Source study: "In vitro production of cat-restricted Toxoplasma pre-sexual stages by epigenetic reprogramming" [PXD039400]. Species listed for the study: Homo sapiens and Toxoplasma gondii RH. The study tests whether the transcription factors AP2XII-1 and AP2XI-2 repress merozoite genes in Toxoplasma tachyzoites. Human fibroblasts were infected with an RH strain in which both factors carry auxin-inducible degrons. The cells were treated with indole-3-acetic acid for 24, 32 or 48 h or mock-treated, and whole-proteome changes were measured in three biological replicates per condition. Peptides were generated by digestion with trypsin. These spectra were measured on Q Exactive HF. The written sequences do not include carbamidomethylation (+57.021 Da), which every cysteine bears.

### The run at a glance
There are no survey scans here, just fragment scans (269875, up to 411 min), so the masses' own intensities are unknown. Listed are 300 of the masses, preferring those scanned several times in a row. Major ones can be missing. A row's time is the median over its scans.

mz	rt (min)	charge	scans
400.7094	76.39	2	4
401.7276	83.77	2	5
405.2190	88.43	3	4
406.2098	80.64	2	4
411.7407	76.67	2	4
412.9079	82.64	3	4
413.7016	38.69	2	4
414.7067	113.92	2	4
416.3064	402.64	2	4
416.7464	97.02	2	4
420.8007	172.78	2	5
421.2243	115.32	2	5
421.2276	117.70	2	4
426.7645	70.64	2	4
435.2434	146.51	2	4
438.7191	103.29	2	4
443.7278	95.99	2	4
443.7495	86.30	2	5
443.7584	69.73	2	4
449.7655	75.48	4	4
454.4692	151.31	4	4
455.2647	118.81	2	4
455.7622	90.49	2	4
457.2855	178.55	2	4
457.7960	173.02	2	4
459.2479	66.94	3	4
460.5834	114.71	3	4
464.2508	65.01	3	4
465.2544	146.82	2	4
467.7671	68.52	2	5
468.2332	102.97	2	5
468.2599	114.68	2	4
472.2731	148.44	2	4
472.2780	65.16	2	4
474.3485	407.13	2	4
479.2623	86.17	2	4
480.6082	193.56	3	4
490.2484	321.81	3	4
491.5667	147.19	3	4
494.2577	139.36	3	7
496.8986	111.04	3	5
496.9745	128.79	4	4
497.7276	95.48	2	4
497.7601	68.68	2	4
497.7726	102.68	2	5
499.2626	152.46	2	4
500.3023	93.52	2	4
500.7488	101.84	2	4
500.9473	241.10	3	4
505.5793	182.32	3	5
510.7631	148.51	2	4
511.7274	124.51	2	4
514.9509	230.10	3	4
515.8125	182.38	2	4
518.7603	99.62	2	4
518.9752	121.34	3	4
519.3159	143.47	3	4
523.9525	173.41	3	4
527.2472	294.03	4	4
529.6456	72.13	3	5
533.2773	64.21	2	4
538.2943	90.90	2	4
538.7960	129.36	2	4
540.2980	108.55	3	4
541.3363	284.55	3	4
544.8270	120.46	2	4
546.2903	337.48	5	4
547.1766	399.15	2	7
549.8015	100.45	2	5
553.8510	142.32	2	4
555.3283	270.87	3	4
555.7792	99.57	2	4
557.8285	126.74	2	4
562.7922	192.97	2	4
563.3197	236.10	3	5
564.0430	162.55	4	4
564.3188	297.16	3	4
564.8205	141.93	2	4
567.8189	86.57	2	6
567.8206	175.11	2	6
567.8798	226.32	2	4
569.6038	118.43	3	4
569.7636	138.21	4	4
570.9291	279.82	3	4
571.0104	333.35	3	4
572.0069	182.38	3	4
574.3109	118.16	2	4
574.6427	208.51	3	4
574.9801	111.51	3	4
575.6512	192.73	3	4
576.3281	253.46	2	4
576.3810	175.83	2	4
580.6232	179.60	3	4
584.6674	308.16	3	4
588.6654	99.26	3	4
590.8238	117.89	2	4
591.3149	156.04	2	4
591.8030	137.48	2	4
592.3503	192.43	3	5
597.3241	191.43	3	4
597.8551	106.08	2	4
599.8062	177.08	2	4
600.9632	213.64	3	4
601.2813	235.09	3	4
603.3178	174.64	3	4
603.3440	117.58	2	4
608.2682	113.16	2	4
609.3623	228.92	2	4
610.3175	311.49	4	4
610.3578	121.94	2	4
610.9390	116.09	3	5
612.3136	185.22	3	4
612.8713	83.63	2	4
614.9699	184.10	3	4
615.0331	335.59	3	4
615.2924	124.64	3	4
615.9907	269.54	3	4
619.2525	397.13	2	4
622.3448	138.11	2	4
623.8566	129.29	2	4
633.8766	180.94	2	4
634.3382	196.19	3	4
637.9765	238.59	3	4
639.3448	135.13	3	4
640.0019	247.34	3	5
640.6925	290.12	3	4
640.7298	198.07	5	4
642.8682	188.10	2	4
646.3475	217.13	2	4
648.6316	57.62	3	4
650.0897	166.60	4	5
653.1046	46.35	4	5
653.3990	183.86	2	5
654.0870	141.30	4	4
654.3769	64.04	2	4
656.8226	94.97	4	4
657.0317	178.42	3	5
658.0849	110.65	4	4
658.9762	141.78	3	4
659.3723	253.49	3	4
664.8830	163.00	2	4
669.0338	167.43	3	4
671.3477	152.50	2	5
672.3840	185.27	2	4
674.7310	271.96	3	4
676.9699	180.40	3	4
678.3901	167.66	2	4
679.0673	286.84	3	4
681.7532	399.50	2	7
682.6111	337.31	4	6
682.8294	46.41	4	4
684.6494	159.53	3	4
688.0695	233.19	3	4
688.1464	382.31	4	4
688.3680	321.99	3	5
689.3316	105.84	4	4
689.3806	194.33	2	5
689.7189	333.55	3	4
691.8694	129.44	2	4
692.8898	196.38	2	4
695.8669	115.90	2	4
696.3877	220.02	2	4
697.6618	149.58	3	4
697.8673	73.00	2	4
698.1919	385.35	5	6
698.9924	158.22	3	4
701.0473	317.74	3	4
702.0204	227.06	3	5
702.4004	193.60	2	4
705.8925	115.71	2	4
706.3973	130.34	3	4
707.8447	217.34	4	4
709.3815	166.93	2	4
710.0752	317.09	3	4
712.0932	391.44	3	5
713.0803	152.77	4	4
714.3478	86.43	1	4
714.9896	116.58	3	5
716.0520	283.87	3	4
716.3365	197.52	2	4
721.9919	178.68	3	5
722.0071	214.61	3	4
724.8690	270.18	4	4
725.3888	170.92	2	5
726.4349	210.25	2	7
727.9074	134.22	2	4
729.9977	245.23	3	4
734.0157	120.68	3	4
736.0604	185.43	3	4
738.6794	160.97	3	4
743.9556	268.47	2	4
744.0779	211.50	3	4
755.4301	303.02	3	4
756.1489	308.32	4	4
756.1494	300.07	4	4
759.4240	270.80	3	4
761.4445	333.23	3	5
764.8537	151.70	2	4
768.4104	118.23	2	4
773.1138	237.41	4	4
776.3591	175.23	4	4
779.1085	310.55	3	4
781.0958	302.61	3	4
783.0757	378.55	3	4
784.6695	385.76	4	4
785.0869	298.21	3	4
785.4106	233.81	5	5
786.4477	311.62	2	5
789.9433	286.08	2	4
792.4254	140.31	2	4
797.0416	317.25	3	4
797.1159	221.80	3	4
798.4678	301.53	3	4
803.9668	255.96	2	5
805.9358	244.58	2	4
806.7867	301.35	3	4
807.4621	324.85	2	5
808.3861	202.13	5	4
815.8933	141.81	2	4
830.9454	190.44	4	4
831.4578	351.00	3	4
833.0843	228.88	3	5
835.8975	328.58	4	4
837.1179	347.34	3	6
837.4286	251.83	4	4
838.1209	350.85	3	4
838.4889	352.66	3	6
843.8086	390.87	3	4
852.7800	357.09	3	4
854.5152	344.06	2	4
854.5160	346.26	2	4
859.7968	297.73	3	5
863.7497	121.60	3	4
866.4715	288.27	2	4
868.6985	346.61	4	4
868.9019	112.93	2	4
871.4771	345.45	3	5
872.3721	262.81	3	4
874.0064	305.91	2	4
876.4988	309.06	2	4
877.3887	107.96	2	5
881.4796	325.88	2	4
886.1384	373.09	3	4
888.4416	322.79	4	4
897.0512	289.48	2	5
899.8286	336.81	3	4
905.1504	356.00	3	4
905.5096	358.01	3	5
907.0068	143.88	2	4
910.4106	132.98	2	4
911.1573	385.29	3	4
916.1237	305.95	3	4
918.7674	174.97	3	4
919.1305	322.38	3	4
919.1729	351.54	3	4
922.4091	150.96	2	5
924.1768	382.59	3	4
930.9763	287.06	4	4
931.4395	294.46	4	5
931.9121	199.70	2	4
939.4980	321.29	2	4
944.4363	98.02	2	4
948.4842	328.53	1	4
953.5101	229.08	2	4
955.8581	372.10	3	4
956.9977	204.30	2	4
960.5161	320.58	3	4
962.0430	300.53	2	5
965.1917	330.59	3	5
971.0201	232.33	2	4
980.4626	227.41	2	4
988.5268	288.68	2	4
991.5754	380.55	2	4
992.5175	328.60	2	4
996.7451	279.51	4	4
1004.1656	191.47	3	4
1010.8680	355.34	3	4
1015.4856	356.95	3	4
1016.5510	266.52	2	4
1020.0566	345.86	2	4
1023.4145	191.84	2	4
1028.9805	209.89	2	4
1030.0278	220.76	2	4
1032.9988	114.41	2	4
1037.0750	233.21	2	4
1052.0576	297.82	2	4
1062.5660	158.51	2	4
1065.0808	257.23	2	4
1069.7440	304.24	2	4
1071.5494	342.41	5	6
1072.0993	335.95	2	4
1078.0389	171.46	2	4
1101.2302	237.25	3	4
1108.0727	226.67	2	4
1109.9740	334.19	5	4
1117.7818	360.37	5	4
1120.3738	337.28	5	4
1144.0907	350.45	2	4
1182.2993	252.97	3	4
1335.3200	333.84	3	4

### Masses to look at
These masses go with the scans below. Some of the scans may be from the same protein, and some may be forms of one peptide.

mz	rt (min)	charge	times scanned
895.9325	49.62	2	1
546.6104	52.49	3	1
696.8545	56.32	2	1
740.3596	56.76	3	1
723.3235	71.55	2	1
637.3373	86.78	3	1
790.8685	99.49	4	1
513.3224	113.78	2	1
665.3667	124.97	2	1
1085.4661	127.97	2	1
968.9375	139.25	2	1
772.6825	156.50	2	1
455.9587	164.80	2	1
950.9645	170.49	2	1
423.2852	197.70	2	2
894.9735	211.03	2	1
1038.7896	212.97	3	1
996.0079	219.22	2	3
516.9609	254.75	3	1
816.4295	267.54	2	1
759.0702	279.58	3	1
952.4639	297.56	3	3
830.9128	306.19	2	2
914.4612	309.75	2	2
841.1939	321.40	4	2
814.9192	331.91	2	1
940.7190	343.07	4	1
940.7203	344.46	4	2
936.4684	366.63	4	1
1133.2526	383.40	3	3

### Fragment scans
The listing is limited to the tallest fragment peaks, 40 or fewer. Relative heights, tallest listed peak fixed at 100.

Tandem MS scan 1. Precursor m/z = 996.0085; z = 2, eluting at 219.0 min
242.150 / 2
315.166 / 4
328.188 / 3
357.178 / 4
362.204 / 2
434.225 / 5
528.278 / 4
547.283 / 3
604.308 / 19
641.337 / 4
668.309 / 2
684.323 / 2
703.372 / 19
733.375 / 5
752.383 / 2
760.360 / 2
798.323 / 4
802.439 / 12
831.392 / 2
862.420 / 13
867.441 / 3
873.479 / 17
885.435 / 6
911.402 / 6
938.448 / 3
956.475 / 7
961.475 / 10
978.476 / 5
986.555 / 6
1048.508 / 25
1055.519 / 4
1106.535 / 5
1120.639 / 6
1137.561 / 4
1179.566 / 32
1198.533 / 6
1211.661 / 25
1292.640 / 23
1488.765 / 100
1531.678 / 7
Interpreted peaks: {"315.17": "b3", "434.23": "y4", "733.38": "y7", "862.42": "y8", "961.48": "y9", "1048.51": "y10", "1179.57": "y11", "1292.64": "y12", "1488.77": "y14"}
Candidate: SVQSTPVLMSVEEAVSAEK
Reliability: confident
Lower-ranked matches: -
Protein: Formation of crista junctions protein 1 (TGRH88_024870, A0A7J6KAF3, Toxoplasma gondii)
Likely co-fragmented peptide: LQDAFSSIGQSCHLDLPQIAVVGGQSAGK, 3+, precursor 995.17. Ions: b2 242.15, b3 357.18, y4 362.20, y6 547.28, y7 604.31, y8 703.37, y9 802.44, y10 873.48

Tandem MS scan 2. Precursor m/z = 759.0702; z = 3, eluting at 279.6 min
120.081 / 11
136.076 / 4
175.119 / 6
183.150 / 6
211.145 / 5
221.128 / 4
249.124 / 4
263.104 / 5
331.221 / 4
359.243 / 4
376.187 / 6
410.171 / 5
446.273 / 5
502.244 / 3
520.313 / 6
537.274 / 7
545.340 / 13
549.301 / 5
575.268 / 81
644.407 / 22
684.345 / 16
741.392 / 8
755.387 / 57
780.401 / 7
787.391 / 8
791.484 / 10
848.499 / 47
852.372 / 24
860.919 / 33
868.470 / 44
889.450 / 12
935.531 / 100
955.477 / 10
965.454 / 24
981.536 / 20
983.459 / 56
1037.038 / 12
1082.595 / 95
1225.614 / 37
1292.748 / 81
Interpreted peaks: {"120.08": "imm. F", "175.12": "y1", "183.15": "int. LP-CO", "211.15": "int. LP", "359.24": "y3", "446.27": "y4", "545.34": "y5", "644.41": "y6", "791.48": "y7", "848.50": "y8", "852.37": "b8-H2O", "935.53": "y9", "965.45": "b9-H2O", "983.46": "b9", "1082.60": "y10", "1292.75": "y12"}
Candidate: THPVM[Oxidation]NSSLPLFSGFVVSAIR
Reliability: confident
Lower-ranked matches: -
Protein: tRNA (adenine(58)-N(1))-methyltransferase non-catalytic subunit TRM6 (BN1205_088530, B9QPL3, Toxoplasma gondii)

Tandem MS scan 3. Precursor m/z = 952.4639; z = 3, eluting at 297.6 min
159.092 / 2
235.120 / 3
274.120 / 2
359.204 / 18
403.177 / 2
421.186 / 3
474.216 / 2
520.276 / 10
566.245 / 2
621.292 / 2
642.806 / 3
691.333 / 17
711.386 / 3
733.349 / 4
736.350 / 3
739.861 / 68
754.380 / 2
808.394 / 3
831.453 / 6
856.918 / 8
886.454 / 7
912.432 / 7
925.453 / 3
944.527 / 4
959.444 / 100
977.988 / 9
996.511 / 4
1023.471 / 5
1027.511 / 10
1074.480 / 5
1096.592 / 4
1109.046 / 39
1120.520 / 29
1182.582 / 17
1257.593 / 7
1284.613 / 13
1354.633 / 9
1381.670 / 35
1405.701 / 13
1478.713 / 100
Interpreted peaks: {"159.09": "imm. W", "235.12": "int. PH", "274.12": "int. SW", "359.20": "y3", "403.18": "int. FSW-H2O", "421.19": "int. FSW", "474.22": "b4-H2O", "520.28": "int. PPPID", "621.29": "b5-H2O", "642.81": "y12^2", "691.33": "y13^2", "733.35": "y7", "739.86": "y14^2", "808.39": "y15^2", "856.92": "y16^2", "912.43": "y17-H2O^2", "959.44": "y9", "977.99": "y18^2", "996.51": "b8-H2O", "1027.51": "y19^2", "1074.48": "y10", "1109.05": "y20^2", "1182.58": "y21^2", "1284.61": "y12", "1381.67": "y13", "1478.71": "y14"}
Candidate: AFSWFYVLEPHPPPIDPETSADPSR
Reliability: confident
Lower-ranked matches: -
Protein: Formation of crista junctions protein 1 (TGRH88_024870, A0A7J6KAF3, Toxoplasma gondii)

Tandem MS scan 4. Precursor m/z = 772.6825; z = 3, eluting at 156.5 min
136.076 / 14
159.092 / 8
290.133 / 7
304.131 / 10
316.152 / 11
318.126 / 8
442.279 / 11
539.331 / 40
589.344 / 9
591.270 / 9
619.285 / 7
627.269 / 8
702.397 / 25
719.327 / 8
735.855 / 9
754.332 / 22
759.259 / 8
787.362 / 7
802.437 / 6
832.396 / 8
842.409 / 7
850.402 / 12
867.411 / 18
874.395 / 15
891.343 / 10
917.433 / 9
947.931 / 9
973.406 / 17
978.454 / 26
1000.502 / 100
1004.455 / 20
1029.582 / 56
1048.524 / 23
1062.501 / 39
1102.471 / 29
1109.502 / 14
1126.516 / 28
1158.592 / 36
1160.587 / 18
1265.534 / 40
Interpreted peaks: {"136.08": "imm. Y", "159.09": "imm. W", "304.13": "b3-H2O", "719.33": "y18^3", "787.36": "y6", "973.41": "y8", "1102.47": "y9", "1265.53": "y10"}
Candidate: GTYVFPNGNVYEGEWAHDMK picked at isotope +2
Reliability: tentative
Lower-ranked matches: GTYVFPN[Deamidated]GNVYEGEWAHDMK picked at isotope +1 (doubtful)
The 1 Da shift has two readings: isotope or deamidation.
Protein: Membrane occupation and recognition nexus protein MORN1 (BN1205_094520, A0A0F7VBC6, Toxoplasma gondii), if the peptide is right

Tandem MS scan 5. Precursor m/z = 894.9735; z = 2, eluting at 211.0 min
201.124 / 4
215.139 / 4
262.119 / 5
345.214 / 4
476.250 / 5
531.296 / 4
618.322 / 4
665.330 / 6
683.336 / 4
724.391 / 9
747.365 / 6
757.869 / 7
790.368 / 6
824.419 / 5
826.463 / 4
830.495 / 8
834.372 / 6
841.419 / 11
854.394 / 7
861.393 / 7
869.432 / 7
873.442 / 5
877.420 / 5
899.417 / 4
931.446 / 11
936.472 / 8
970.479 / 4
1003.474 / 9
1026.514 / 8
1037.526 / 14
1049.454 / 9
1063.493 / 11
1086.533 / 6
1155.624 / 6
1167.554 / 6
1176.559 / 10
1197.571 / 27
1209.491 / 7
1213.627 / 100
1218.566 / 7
Interpreted peaks: {"215.14": "b2", "345.21": "y3", "476.25": "b4", "531.30": "y4", "618.32": "y5", "747.37": "y6", "1003.47": "y9", "1213.63": "y11"}
Candidate: TIFNVPLANAESWPTK picked at isotope +1
Reliability: confident
Lower-ranked matches: -
Protein: tRNA (adenine(58)-N(1))-methyltransferase non-catalytic subunit TRM6 (BN1205_088530, B9QPL3, Toxoplasma gondii)

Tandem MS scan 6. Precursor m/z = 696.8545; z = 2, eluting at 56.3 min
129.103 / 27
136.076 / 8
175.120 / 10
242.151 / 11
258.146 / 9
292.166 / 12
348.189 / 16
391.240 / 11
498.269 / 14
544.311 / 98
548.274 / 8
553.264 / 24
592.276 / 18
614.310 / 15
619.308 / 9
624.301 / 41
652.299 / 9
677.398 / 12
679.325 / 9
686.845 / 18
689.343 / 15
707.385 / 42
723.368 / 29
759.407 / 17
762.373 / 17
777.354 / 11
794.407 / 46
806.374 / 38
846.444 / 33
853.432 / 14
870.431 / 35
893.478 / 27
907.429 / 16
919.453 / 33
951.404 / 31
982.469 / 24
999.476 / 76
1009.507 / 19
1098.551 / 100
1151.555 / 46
Interpreted peaks: {"129.10": "y1-H2O", "136.08": "imm. Y", "242.15": "b2", "258.15": "y2-NH3", "553.26": "y4", "624.30": "y5", "723.37": "y6", "794.41": "y7", "893.48": "y8", "1151.56": "y10"}
Candidate: LQEEVAVAYDQK
Reliability: confident
Lower-ranked matches: -
Protein: Formation of crista junctions protein 1 (TGRH88_024870, A0A7J6KAF3, Toxoplasma gondii)
Likely co-fragmented peptide: YKVEYYPVSGGK, 2+, precursor 695.36. Ions: b2 292.17, y4 348.19, y6 544.31, y9 999.48, y10 1098.55

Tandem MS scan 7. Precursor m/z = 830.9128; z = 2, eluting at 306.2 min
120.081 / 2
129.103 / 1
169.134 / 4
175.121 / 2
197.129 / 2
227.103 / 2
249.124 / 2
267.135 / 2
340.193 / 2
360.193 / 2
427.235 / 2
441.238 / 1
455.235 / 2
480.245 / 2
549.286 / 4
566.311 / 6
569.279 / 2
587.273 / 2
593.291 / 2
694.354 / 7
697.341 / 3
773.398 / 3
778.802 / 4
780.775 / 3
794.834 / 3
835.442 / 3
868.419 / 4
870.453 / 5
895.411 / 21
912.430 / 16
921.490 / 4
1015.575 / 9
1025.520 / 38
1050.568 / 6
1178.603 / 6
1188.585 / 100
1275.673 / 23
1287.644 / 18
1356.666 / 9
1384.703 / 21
Interpreted peaks: {"120.08": "imm. F", "169.13": "int. PV-CO", "175.12": "y1", "197.13": "int. PV", "249.12": "a2", "360.19": "int. PVY", "455.24": "b4-H2O", "549.29": "y4-NH3", "566.31": "y4", "694.35": "y5", "895.41": "y6-NH3", "912.43": "y6", "1025.52": "y7", "1188.59": "y8", "1287.64": "y9", "1384.70": "y10"}
Candidate: EFPVYLW[Dioxidation]QPFFR
Reliability: fairly confident
Lower-ranked matches: -
Protein: Protein Niban 1 (NIBAN1, Q9BZQ8, Homo sapiens)

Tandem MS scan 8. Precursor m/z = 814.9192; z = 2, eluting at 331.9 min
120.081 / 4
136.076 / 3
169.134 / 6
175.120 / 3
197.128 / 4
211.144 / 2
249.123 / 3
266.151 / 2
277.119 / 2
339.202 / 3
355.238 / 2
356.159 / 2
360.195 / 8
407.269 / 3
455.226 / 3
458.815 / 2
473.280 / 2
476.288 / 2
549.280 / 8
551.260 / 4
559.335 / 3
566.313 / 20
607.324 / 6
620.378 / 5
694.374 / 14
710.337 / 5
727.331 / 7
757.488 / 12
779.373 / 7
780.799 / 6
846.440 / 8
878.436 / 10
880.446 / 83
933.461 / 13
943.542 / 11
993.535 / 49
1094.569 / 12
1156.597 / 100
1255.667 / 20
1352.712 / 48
Compared with scan 7, this peptide measures about 31.99 Da lighter. Shared peaks include that scan's y1 and y4. Moved by the same mass: that scan's y6 to 880.45, y7 to 993.54, y8 to 1156.60, y9 to 1255.67, y10 to 1352.71.
Interpreted peaks: {"120.08": "imm. F", "136.08": "imm. Y", "169.13": "int. PV-CO", "175.12": "y1", "197.13": "int. PV", "249.12": "a2", "277.12": "b2", "356.16": "b3-H2O", "360.20": "int. PVY", "455.23": "b4-H2O", "473.28": "int. PVYL", "549.28": "y4-NH3", "566.31": "y4", "694.37": "y5", "880.45": "y6", "993.54": "y7", "1156.60": "y8", "1255.67": "y9", "1352.71": "y10"}
Candidate: EFPVYLWQPFFR
Reliability: confident
Lower-ranked matches: -
Protein: Protein Niban 1 (NIBAN1, Q9BZQ8, Homo sapiens)

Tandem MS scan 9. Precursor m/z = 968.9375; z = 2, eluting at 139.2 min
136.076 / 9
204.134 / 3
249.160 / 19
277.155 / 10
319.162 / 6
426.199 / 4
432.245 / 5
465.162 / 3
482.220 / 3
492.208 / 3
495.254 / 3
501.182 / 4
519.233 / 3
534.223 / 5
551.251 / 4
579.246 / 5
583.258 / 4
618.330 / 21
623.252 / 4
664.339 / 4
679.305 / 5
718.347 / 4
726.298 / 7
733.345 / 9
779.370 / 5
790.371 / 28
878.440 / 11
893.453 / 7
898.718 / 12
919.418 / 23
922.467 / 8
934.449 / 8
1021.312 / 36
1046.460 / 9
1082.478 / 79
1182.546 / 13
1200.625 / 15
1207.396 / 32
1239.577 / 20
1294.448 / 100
Interpreted peaks: {"136.08": "imm. Y", "204.13": "y2", "249.16": "a2", "277.16": "b2", "319.16": "y3", "432.25": "y4", "465.16": "int. YEGD", "618.33": "y5", "733.35": "y6", "790.37": "y7", "919.42": "y8", "1082.48": "y9"}
Candidate: YIYSDGGVYEGDWIDGK
Reliability: confident
Lower-ranked matches: -
Protein: Membrane occupation and recognition nexus protein MORN1 (BN1205_094520, A0A0F7VBC6, Toxoplasma gondii)

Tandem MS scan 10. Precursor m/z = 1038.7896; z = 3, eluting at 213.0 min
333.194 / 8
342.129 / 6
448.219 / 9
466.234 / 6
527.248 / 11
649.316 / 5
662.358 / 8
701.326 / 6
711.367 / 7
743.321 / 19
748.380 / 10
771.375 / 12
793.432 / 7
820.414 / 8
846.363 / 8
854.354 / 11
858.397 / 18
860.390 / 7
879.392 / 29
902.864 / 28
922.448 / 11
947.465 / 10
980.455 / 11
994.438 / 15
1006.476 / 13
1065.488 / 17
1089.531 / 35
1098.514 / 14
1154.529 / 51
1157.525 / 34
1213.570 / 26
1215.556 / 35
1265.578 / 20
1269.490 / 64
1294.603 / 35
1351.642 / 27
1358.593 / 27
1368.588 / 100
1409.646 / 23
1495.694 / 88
Interpreted peaks: {"333.19": "y2", "448.22": "y3", "662.36": "y5", "743.32": "b7", "879.39": "y7", "994.44": "y8", "1269.49": "y10"}
Candidate: SEPDKADPFSFEGPEIVDCDGCTIDWK
Reliability: fairly confident
Lower-ranked matches: -
Protein: Nucleosome assembly protein 1-like 4 (NAP1L4, Q99733, Homo sapiens)

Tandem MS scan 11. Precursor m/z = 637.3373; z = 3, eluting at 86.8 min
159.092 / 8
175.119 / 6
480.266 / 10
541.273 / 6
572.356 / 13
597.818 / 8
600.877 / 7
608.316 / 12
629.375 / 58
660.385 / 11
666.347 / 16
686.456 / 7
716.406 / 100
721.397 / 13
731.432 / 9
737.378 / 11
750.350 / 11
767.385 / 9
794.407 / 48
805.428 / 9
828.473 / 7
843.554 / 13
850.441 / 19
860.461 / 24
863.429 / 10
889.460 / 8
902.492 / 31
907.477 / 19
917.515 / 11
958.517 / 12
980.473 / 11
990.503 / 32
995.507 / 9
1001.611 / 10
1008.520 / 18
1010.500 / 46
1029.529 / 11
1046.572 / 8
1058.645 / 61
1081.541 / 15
Interpreted peaks: {"159.09": "imm. W", "175.12": "y1", "480.27": "b5", "572.36": "y5", "608.32": "b6", "629.38": "y6", "716.41": "y7", "721.40": "b7", "850.44": "b8", "863.43": "y16^2", "889.46": "b9-H2O", "902.49": "y8", "907.48": "b9", "990.50": "b10-H2O", "1008.52": "b10"}
Candidate: LATGHQLEGTWSGGQLVR
Reliability: confident
Lower-ranked matches: -
Protein: Membrane occupation and recognition nexus protein MORN1 (BN1205_094520, A0A0F7VBC6, Toxoplasma gondii)

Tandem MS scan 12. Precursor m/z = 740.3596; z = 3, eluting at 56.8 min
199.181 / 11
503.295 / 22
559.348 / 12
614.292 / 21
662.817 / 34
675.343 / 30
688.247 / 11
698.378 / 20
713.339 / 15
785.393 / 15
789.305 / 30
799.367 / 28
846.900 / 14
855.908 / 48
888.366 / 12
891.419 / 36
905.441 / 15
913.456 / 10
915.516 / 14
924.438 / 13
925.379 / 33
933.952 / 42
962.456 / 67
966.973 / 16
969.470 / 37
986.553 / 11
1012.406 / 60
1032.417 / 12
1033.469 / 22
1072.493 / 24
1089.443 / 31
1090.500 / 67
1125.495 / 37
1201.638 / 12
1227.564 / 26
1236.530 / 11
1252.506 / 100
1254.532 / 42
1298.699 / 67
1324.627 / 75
Interpreted peaks: -
Candidate: no confident match

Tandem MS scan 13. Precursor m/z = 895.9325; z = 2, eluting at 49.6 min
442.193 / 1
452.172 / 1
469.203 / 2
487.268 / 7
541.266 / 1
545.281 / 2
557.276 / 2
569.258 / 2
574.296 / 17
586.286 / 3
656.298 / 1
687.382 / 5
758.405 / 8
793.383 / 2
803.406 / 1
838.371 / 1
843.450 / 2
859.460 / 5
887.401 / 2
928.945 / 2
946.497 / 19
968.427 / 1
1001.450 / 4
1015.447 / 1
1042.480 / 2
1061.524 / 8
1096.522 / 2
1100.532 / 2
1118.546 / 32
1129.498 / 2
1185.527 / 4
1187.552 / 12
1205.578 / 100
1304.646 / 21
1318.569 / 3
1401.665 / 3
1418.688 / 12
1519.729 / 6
Interpreted peaks: {"469.20": "b5-H2O", "487.27": "y4", "557.28": "y5-NH3", "569.26": "b6-NH3", "574.30": "y5", "586.29": "b6", "656.30": "b7-NH3", "687.38": "y6", "859.46": "y8", "946.50": "y9", "1015.45": "b11-H2O", "1061.52": "y10", "1100.53": "y11-H2O", "1118.55": "y11", "1205.58": "y12", "1304.65": "y13", "1401.67": "b15", "1418.69": "y14", "1519.73": "y15"}
Candidate: AAETNVSGDSTAISPNTR
Reliability: confident
Lower-ranked matches: -
Protein: Formation of crista junctions protein 1 (TGRH88_024870, A0A7J6KAF3, Toxoplasma gondii)

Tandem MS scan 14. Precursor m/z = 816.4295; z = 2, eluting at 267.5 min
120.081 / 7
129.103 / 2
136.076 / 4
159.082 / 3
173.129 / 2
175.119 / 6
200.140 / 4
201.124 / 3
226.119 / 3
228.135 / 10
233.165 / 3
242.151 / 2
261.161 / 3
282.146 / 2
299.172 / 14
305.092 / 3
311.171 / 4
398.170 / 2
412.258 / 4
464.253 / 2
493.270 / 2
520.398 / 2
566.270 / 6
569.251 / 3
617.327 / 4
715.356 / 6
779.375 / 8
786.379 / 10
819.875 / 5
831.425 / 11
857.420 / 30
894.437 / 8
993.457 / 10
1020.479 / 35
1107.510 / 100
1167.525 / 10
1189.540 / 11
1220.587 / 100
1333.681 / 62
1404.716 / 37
Interpreted peaks: {"120.08": "imm. F", "136.08": "imm. Y", "173.13": "int. LS-CO", "175.12": "y1", "200.14": "a2", "201.12": "int. LS", "228.14": "b2", "282.15": "b3-NH3", "299.17": "b3", "398.17": "int. SFY", "412.26": "b4", "786.38": "y6", "857.42": "y7", "1020.48": "y8", "1107.51": "y9", "1220.59": "y10", "1333.68": "y11", "1404.72": "y12"}
Candidate: NLALLSYASFYVDR
Reliability: confident
Lower-ranked matches: -
Protein: Formation of crista junctions protein 1 (TGRH88_024870, A0A7J6KAF3, Toxoplasma gondii)

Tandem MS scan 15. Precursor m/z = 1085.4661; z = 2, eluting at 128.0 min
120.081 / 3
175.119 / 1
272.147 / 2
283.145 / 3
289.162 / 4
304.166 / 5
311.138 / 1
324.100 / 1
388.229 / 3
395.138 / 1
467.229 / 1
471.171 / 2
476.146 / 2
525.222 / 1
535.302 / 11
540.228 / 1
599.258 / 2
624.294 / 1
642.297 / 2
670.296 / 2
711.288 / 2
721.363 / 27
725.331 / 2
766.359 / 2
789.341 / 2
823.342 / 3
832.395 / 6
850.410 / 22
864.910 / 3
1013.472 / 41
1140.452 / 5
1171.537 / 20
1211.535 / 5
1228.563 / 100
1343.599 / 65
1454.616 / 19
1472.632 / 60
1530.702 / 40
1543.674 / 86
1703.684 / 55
Interpreted peaks: {"120.08": "imm. F", "175.12": "y1", "283.15": "int. FY-CO", "289.16": "y3", "304.17": "b3", "311.14": "int. FY", "324.10": "int. YC", "388.23": "y4", "395.14": "int. YCA", "467.23": "b4", "471.17": "int. FYC", "476.15": "int. CAED", "535.30": "y5", "721.36": "y7", "832.40": "y8-H2O", "850.41": "y8", "1013.47": "y9", "1171.54": "y11", "1211.54": "y12-NH3", "1228.56": "y12", "1343.60": "y13", "1454.62": "y14-H2O", "1472.63": "y14", "1543.67": "y15", "1703.68": "y16"}
Candidate: GVFYCAEDGSAYEGEFVGGR
Reliability: confident
Lower-ranked matches: -
Protein: Membrane occupation and recognition nexus protein MORN1 (BN1205_094520, A0A0F7VBC6, Toxoplasma gondii)

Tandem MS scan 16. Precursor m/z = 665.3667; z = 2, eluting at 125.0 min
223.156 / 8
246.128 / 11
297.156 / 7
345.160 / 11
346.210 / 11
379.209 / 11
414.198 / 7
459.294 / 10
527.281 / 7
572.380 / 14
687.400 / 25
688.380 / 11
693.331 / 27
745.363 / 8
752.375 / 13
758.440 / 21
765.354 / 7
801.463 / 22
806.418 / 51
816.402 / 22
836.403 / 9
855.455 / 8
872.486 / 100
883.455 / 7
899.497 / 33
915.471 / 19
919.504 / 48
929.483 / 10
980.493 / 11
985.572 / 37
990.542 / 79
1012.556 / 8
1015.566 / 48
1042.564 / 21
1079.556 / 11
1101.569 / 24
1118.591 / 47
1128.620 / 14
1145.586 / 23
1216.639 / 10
Interpreted peaks: {"345.16": "b3", "346.21": "y4", "414.20": "int. INAD", "459.29": "y5", "572.38": "y6", "687.40": "y7", "758.44": "y8", "855.46": "y9-NH3", "872.49": "y9", "985.57": "y10", "1216.64": "y12"}
Candidate: LACINADLLAGAK
Reliability: confident
Lower-ranked matches: -
Protein: Formation of crista junctions protein 1 (TGRH88_024870, A0A7J6KAF3, Toxoplasma gondii)

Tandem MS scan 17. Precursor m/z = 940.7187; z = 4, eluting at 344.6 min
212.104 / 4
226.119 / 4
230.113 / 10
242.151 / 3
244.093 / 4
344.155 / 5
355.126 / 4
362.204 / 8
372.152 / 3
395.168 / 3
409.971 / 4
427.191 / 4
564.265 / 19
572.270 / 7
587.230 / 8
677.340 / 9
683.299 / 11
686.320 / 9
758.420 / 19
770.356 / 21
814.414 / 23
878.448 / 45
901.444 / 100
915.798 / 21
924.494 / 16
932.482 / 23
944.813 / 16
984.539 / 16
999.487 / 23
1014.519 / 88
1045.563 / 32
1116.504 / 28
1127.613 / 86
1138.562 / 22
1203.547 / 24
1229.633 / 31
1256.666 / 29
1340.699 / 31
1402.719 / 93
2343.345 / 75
Interpreted peaks: {"212.10": "b2-H2O", "226.12": "int. PQ", "230.11": "b2", "242.15": "int. QL", "244.09": "int. QD", "344.16": "b3", "362.20": "y3", "372.15": "int. QDQ", "427.19": "b4-H2O", "564.27": "y5", "677.34": "y6", "758.42": "y13^2", "814.41": "y7", "901.44": "y8", "1014.52": "y9", "1127.61": "y10", "1402.72": "y12"}
Candidate: TQNTQDQLSPQDEKLEM[Oxidation]ELLFQLLSHLSDSQK
Reliability: fairly confident
Lower-ranked matches: -
Protein: Formation of crista junctions protein 1 (TGRH88_024870, A0A7J6KAF3, Toxoplasma gondii)

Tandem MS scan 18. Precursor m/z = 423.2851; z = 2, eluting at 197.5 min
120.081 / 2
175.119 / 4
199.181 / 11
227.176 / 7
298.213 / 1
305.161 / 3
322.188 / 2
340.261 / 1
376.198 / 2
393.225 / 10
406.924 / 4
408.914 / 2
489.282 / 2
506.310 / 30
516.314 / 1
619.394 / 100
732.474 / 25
Interpreted peaks: {"120.08": "imm. F", "175.12": "y1", "199.18": "a2", "227.18": "b2", "298.21": "int. LLA", "305.16": "y2-NH3", "322.19": "y2", "340.26": "b3", "376.20": "y3-NH3", "393.23": "y3", "489.28": "y4-NH3", "506.31": "y4", "619.39": "y5", "732.47": "y6"}
Candidate: LLLLAFR
Reliability: confident
Lower-ranked matches: -
Protein: tRNA (adenine(58)-N(1))-methyltransferase non-catalytic subunit TRM6 (BN1205_088530, B9QPL3, Toxoplasma gondii)

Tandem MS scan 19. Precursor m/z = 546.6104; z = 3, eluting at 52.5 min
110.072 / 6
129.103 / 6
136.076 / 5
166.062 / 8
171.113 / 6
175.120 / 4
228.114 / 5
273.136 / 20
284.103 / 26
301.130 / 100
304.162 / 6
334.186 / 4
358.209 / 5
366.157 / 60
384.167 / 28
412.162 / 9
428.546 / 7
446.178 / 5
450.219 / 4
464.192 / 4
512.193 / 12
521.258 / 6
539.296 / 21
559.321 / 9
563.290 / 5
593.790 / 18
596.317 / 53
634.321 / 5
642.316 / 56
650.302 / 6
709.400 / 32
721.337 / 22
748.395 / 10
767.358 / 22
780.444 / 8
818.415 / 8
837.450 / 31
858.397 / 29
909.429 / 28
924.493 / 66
Interpreted peaks: {"110.07": "imm. H", "129.10": "a2", "450.22": "y4", "521.26": "y5", "593.79": "y12^2", "642.32": "y13^2", "650.30": "y6", "721.34": "y7", "858.40": "y8"}
Candidate: GVPTPGASLHAEASTDK
Reliability: fairly confident
Lower-ranked matches: -
Protein: Formation of crista junctions protein 1 (TGRH88_024870, A0A7J6KAF3, Toxoplasma gondii)

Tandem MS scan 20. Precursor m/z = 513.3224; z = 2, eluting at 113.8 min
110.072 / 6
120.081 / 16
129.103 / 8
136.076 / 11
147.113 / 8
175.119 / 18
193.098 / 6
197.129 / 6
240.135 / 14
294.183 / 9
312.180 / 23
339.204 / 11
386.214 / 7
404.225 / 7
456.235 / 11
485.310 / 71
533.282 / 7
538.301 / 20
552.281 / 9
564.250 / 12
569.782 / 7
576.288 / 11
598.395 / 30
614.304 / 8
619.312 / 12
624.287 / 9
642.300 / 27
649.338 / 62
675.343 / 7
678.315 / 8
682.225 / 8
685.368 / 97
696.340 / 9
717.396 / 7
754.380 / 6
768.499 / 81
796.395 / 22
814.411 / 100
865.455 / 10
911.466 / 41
Interpreted peaks: {"129.10": "y1-H2O", "147.11": "y1", "240.14": "b3-H2O", "339.20": "int. PAAV", "485.31": "y5", "598.40": "y6", "768.50": "y8"}
Candidate: GSLGLLPAAVK
Reliability: fairly confident
Lower-ranked matches: -
Protein: Formation of crista junctions protein 1 (TGRH88_024870, A0A7J6KAF3, Toxoplasma gondii)
Likely co-fragmented peptide: LPEFYLSR, 2+, precursor 512.78. Ions: y1 175.12, y4 538.30, y5 685.37, y6 814.41, y7 911.47

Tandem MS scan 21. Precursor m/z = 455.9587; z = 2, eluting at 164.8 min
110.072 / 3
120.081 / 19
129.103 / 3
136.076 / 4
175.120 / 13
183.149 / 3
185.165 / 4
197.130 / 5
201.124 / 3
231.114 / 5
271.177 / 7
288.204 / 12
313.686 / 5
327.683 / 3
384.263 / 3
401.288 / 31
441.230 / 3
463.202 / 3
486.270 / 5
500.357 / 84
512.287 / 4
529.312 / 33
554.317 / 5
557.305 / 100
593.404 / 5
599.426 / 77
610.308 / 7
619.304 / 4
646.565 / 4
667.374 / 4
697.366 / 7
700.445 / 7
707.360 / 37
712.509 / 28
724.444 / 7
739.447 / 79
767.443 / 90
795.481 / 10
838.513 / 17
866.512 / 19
Interpreted peaks: -
Candidate: none found
Several fragments fit a peptide of similar m/z: LRESAPLVVLLR, 3+, precursor 455.96. Ions: y1 175.12, y2 288.20, y3 401.29, b4 486.27, y4 500.36, b5 557.31, y5 599.43, y6 712.51, b7 767.44, b8 866.51

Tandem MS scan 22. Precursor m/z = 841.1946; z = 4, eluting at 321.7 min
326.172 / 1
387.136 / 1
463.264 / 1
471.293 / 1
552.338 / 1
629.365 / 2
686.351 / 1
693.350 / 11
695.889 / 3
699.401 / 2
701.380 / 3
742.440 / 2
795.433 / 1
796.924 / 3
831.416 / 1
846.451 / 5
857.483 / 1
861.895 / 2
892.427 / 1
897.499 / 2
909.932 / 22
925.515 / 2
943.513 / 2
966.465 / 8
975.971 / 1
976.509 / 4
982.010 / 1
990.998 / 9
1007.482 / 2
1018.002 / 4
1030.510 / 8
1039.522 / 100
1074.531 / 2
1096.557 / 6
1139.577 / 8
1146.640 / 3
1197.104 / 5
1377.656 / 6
Interpreted peaks: {"326.17": "b3", "387.14": "int. PCE", "471.29": "int. PILF", "552.34": "b5", "629.37": "int. PILFSA", "693.35": "y19^3", "699.40": "b6", "701.38": "y7", "796.92": "y15^2", "846.45": "y16^2", "857.48": "b8", "897.50": "y9", "991.00": "y18^2", "1030.51": "y19-H2O^2", "1039.52": "y19^2", "1139.58": "y21^2"}
Candidate: LDPILFSALNSLPCEVTEATHRPVPTAGDLK
Reliability: fairly confident
Lower-ranked matches: -
Protein: Formation of crista junctions protein 1 (TGRH88_024870, A0A7J6KAF3, Toxoplasma gondii)

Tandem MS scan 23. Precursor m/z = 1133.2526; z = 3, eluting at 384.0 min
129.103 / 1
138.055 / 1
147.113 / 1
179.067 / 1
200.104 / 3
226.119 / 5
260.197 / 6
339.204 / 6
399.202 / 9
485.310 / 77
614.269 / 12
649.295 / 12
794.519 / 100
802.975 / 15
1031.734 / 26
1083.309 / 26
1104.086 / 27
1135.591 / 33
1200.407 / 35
Interpreted peaks: {"129.10": "y1-H2O", "147.11": "y1", "200.10": "b2", "226.12": "int. PQ", "260.20": "y2", "339.20": "int. LPQ", "399.20": "b4", "485.31": "y4", "794.52": "y7"}
Candidate: AQQAQAVNSLM[Oxidation]SVVAEIDNALEM[Oxidation]SAPVLPQLK
Reliability: tentative
Lower-ranked matches: -
Protein: Formation of crista junctions protein 1 (TGRH88_024870, A0A7J6KAF3, Toxoplasma gondii), if the peptide is right

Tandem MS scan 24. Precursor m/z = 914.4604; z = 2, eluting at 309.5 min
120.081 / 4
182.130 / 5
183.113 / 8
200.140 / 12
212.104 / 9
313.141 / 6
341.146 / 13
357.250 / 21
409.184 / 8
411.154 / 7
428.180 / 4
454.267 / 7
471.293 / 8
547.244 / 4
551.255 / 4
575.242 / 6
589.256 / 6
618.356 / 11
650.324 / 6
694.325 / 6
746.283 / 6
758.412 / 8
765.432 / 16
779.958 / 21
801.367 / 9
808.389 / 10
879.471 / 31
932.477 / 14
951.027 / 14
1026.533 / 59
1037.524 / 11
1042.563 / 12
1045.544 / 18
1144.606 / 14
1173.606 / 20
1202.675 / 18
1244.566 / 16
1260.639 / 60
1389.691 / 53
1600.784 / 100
Interpreted peaks: {"120.08": "imm. F", "200.14": "a2", "212.10": "int. PN", "341.15": "int. PNE", "357.25": "y3", "409.18": "int. FFN", "428.18": "int. PNES", "454.27": "y4-NH3", "471.29": "y4", "551.26": "b5-NH3", "575.24": "int. PNESF", "618.36": "y5", "765.43": "y6", "879.47": "y7", "1026.53": "y8", "1173.61": "y9", "1260.64": "y10", "1389.69": "y11", "1600.78": "y13"}
Candidate: QVPNESFFNFFNPLK
Reliability: confident
Lower-ranked matches: -
Protein: Nucleosome assembly protein 1-like 4 (NAP1L4, Q99733, Homo sapiens)

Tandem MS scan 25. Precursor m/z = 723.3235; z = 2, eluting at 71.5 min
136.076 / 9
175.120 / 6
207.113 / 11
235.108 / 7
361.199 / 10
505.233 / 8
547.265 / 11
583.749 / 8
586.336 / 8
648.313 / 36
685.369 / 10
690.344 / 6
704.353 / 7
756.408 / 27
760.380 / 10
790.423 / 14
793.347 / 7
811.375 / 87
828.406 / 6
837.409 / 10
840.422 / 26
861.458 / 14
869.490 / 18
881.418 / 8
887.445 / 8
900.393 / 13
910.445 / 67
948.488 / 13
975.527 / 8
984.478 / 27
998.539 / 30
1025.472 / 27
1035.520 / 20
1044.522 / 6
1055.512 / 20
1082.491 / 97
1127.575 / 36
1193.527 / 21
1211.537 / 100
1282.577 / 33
Interpreted peaks: {"136.08": "imm. Y", "175.12": "y1", "207.11": "a2", "235.11": "b2", "361.20": "y2", "547.27": "y4", "648.31": "y5", "811.38": "y6", "910.45": "y7", "1025.47": "y8", "1082.49": "y9", "1193.53": "y10-H2O", "1211.54": "y10", "1282.58": "y11"}
Candidate: YAEGDVYTGEWR
Reliability: confident
Lower-ranked matches: -
Protein: Membrane occupation and recognition nexus protein MORN1 (BN1205_094520, A0A0F7VBC6, Toxoplasma gondii)

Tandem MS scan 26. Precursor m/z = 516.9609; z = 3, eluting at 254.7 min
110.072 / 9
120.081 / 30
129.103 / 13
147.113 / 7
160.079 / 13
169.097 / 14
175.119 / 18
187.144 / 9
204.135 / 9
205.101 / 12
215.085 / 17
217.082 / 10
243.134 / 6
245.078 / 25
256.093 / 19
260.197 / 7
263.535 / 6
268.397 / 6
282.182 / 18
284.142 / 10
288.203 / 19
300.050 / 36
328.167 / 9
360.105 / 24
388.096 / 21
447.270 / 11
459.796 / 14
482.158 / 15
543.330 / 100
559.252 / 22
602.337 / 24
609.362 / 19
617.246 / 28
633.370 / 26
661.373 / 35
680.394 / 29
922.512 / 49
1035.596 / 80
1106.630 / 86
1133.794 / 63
Interpreted peaks: {"110.07": "imm. H", "129.10": "y1-H2O", "147.11": "y1", "169.10": "int. PA", "205.10": "a2", "215.09": "b2-H2O", "243.13": "int. LE", "260.20": "y2", "282.18": "int. LPA", "328.17": "b3-H2O", "543.33": "y4", "602.34": "y10^2", "680.39": "y5", "922.51": "y7", "1035.60": "y8", "1106.63": "y9"}
Candidate: MTLPALLEHPWIK
Reliability: confident
Lower-ranked matches: -
Protein: Protein kinase, PfPK7 homolog (BN1205_088420, A0A125YL15, Toxoplasma gondii)

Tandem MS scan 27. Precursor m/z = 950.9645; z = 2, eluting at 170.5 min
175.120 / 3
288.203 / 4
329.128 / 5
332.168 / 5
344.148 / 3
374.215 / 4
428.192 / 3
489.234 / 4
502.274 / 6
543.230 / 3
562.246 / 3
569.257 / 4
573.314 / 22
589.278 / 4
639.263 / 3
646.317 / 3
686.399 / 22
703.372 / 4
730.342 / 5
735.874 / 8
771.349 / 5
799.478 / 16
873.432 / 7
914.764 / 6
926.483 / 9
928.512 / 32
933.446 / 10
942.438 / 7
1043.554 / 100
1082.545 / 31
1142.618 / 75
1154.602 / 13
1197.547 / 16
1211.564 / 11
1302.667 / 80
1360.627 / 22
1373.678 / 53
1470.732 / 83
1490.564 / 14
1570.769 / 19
Interpreted peaks: {"175.12": "y1", "329.13": "int. PAC", "344.15": "b3", "374.22": "y3", "502.27": "y4", "573.31": "y5", "686.40": "y6", "735.87": "y13^2", "799.48": "y7", "928.51": "y8", "942.44": "precursor-NH3^2", "1043.55": "y9", "1142.62": "y10", "1302.67": "y11", "1373.68": "y12", "1470.73": "y13"}
Candidate: LDDSPACVDELLAQAQR
Reliability: confident
Lower-ranked matches: -
Protein: tRNA (adenine(58)-N(1))-methyltransferase non-catalytic subunit TRM6 (BN1205_088530, B9QPL3, Toxoplasma gondii)

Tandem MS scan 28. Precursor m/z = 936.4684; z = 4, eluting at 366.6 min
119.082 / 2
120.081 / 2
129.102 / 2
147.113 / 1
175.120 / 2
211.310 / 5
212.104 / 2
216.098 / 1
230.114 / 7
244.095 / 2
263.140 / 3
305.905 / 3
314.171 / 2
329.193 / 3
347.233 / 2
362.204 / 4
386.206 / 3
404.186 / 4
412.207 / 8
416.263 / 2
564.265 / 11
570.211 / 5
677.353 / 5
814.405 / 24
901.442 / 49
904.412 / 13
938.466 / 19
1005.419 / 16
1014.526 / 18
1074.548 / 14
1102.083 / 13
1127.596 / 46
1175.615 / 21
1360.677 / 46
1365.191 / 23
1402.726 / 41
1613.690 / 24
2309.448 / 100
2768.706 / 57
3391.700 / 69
Interpreted peaks: {"120.08": "imm. F", "129.10": "y1-H2O", "147.11": "y1", "212.10": "b2-H2O", "230.11": "b2", "362.20": "y3", "564.27": "y5", "677.35": "y6", "814.41": "y7", "901.44": "y8", "1014.53": "y9", "1365.19": "b23^2", "1402.73": "y12"}
Candidate: TQNTQDQLSPQDEKLQMELLFQLLSHLSDSQK
Reliability: fairly confident
Lower-ranked matches: -
Protein: a variant or close relative of Formation of crista junctions protein 1 (TGRH88_024870, A0A7J6KAF3, Toxoplasma gondii)

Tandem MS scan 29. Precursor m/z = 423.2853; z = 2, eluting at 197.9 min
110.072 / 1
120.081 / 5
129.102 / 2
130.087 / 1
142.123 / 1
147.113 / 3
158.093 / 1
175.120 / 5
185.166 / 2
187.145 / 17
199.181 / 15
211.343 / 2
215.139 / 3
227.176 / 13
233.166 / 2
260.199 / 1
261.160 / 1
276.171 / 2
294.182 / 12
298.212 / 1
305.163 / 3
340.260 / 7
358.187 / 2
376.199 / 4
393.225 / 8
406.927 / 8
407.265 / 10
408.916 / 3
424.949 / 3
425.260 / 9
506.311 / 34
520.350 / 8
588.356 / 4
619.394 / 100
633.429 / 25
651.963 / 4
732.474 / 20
The same precursor as scan 18 and at about the same time. The peaks in common include scan 18's b2, b3, y1, y3, y4, y5 and y6.
Interpreted peaks: {"120.08": "imm. F", "158.09": "y1-NH3", "175.12": "y1", "199.18": "a2", "227.18": "b2", "298.21": "int. LLA", "305.16": "y2-NH3", "340.26": "b3", "376.20": "y3-NH3", "393.23": "y3", "506.31": "y4", "619.39": "y5", "732.47": "y6"}
Candidate: LLLLAFR
Reliability: confident
Lower-ranked matches: -
Protein: tRNA (adenine(58)-N(1))-methyltransferase non-catalytic subunit TRM6 (BN1205_088530, B9QPL3, Toxoplasma gondii)

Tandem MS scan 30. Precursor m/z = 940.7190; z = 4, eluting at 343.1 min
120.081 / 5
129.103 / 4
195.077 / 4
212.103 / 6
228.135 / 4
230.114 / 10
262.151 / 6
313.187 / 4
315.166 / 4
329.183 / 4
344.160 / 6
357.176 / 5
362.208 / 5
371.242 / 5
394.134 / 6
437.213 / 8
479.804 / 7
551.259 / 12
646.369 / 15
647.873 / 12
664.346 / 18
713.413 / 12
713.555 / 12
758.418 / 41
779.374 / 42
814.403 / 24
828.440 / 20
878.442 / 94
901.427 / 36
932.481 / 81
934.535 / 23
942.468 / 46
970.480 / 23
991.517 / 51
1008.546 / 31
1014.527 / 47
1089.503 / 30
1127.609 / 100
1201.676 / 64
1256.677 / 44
Same precursor as scan 17, but 2 min earlier. The peaks in common include that scan's b2, b3, y3, y7, y8, y9, y10 and y13^2.
Interpreted peaks: {"120.08": "imm. F", "129.10": "y1-H2O", "212.10": "b2-H2O", "230.11": "b2", "329.18": "int. QLS", "344.16": "b3", "357.18": "int. DQL", "362.21": "y3", "758.42": "y13^2", "814.40": "y7", "901.43": "y8", "1014.53": "y9", "1127.61": "y10"}
Candidate: TQNTQDQLSPQDEKLEM[Oxidation]ELLFQLLSHLSDSQK
Reliability: fairly confident
Lower-ranked matches: -
Protein: Formation of crista junctions protein 1 (TGRH88_024870, A0A7J6KAF3, Toxoplasma gondii)

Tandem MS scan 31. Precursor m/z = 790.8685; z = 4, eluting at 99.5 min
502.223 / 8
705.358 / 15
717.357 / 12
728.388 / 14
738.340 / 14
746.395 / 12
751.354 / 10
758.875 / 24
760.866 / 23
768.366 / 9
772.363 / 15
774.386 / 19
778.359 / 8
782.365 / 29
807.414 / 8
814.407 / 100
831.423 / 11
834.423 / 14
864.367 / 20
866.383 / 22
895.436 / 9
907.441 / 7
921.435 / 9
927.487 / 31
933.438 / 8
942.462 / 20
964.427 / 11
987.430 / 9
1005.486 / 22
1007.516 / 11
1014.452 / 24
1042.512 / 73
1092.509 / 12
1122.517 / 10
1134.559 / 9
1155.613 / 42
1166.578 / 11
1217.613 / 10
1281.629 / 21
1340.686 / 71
Interpreted peaks: -
Candidate: no confident match

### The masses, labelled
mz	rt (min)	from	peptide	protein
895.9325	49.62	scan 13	AAETNVSGDSTAISPNTR	Formation of crista junctions protein 1 (A0A7J6KAF3)
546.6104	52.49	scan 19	GVPTPGASLHAEASTDK	Formation of crista junctions protein 1 (A0A7J6KAF3)
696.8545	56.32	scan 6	LQEEVAVAYDQK	Formation of crista junctions protein 1 (A0A7J6KAF3)
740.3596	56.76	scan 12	unassigned	-
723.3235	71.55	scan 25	YAEGDVYTGEWR	Membrane occupation and recognition nexus protein MORN1 (A0A0F7VBC6)
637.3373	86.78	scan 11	LATGHQLEGTWSGGQLVR	Membrane occupation and recognition nexus protein MORN1 (A0A0F7VBC6)
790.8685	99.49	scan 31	unassigned	-
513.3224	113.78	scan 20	GSLGLLPAAVK	Formation of crista junctions protein 1 (A0A7J6KAF3)
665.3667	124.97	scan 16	LACINADLLAGAK	Formation of crista junctions protein 1 (A0A7J6KAF3)
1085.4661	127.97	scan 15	GVFYCAEDGSAYEGEFVGGR	Membrane occupation and recognition nexus protein MORN1 (A0A0F7VBC6)
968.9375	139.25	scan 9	YIYSDGGVYEGDWIDGK	Membrane occupation and recognition nexus protein MORN1 (A0A0F7VBC6)
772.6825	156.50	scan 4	GTYVFPNGNVYEGEWAHDMK picked at isotope +2 (uncertain)	Membrane occupation and recognition nexus protein MORN1 (A0A0F7VBC6), if the peptide is right
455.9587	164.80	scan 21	unassigned	-
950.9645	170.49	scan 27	LDDSPACVDELLAQAQR	tRNA (adenine(58)-N(1))-methyltransferase non-catalytic subunit TRM6 (B9QPL3)
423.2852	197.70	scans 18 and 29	LLLLAFR	tRNA (adenine(58)-N(1))-methyltransferase non-catalytic subunit TRM6 (B9QPL3)
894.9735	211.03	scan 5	TIFNVPLANAESWPTK picked at isotope +1	tRNA (adenine(58)-N(1))-methyltransferase non-catalytic subunit TRM6 (B9QPL3)
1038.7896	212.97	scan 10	SEPDKADPFSFEGPEIVDCDGCTIDWK	NAP1L4
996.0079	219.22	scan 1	SVQSTPVLMSVEEAVSAEK	Formation of crista junctions protein 1 (A0A7J6KAF3)
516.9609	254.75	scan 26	MTLPALLEHPWIK	Protein kinase, PfPK7 homolog (A0A125YL15)
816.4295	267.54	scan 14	NLALLSYASFYVDR	Formation of crista junctions protein 1 (A0A7J6KAF3)
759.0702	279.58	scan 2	THPVM[Oxidation]NSSLPLFSGFVVSAIR	tRNA (adenine(58)-N(1))-methyltransferase non-catalytic subunit TRM6 (B9QPL3)
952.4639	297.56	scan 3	AFSWFYVLEPHPPPIDPETSADPSR	Formation of crista junctions protein 1 (A0A7J6KAF3)
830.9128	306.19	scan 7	EFPVYLW[Dioxidation]QPFFR	NIBAN1
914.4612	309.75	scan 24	QVPNESFFNFFNPLK	NAP1L4
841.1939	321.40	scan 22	LDPILFSALNSLPCEVTEATHRPVPTAGDLK	Formation of crista junctions protein 1 (A0A7J6KAF3)
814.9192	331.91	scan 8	EFPVYLWQPFFR	NIBAN1
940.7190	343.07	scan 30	TQNTQDQLSPQDEKLEM[Oxidation]ELLFQLLSHLSDSQK	Formation of crista junctions protein 1 (A0A7J6KAF3)
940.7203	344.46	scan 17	TQNTQDQLSPQDEKLEM[Oxidation]ELLFQLLSHLSDSQK	Formation of crista junctions protein 1 (A0A7J6KAF3)
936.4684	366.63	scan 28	TQNTQDQLSPQDEKLQMELLFQLLSHLSDSQK	a variant or close relative of Formation of crista junctions protein 1 (A0A7J6KAF3)
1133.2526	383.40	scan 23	AQQAQAVNSLM[Oxidation]SVVAEIDNALEM[Oxidation]SAPVLPQLK (uncertain)	Formation of crista junctions protein 1 (A0A7J6KAF3), if the peptide is right

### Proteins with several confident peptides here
- Scans 1, 3, 6, 13, 14, 16, 17, 19, 20, 22, 28 and 30: 11 peptides of Formation of crista junctions protein 1 (TGRH88_024870, A0A7J6KAF3, Toxoplasma gondii) or of its close relatives. Scan 23 may belong here too.
- Scans 2, 5, 18, 27 and 29: 4 peptides of tRNA (adenine(58)-N(1))-methyltransferase non-catalytic subunit TRM6 (BN1205_088530, B9QPL3, Toxoplasma gondii). These scans cover residues 182-198, 388-403, 505-511 and 562-582 of its 587 residues.
- Scans 9, 11, 15 and 25: 4 peptides of Membrane occupation and recognition nexus protein MORN1 (BN1205_094520, A0A0F7VBC6, Toxoplasma gondii). These scans cover residues 116-127, 165-181, 301-320 and 329-346 of its 363 residues. Scan 4 may belong here too.
- Scans 10 and 24: 2 peptides of Nucleosome assembly protein 1-like 4 (NAP1L4, Q99733, Homo sapiens). These scans cover residues 229-255 and 283-297 of its 375 residues.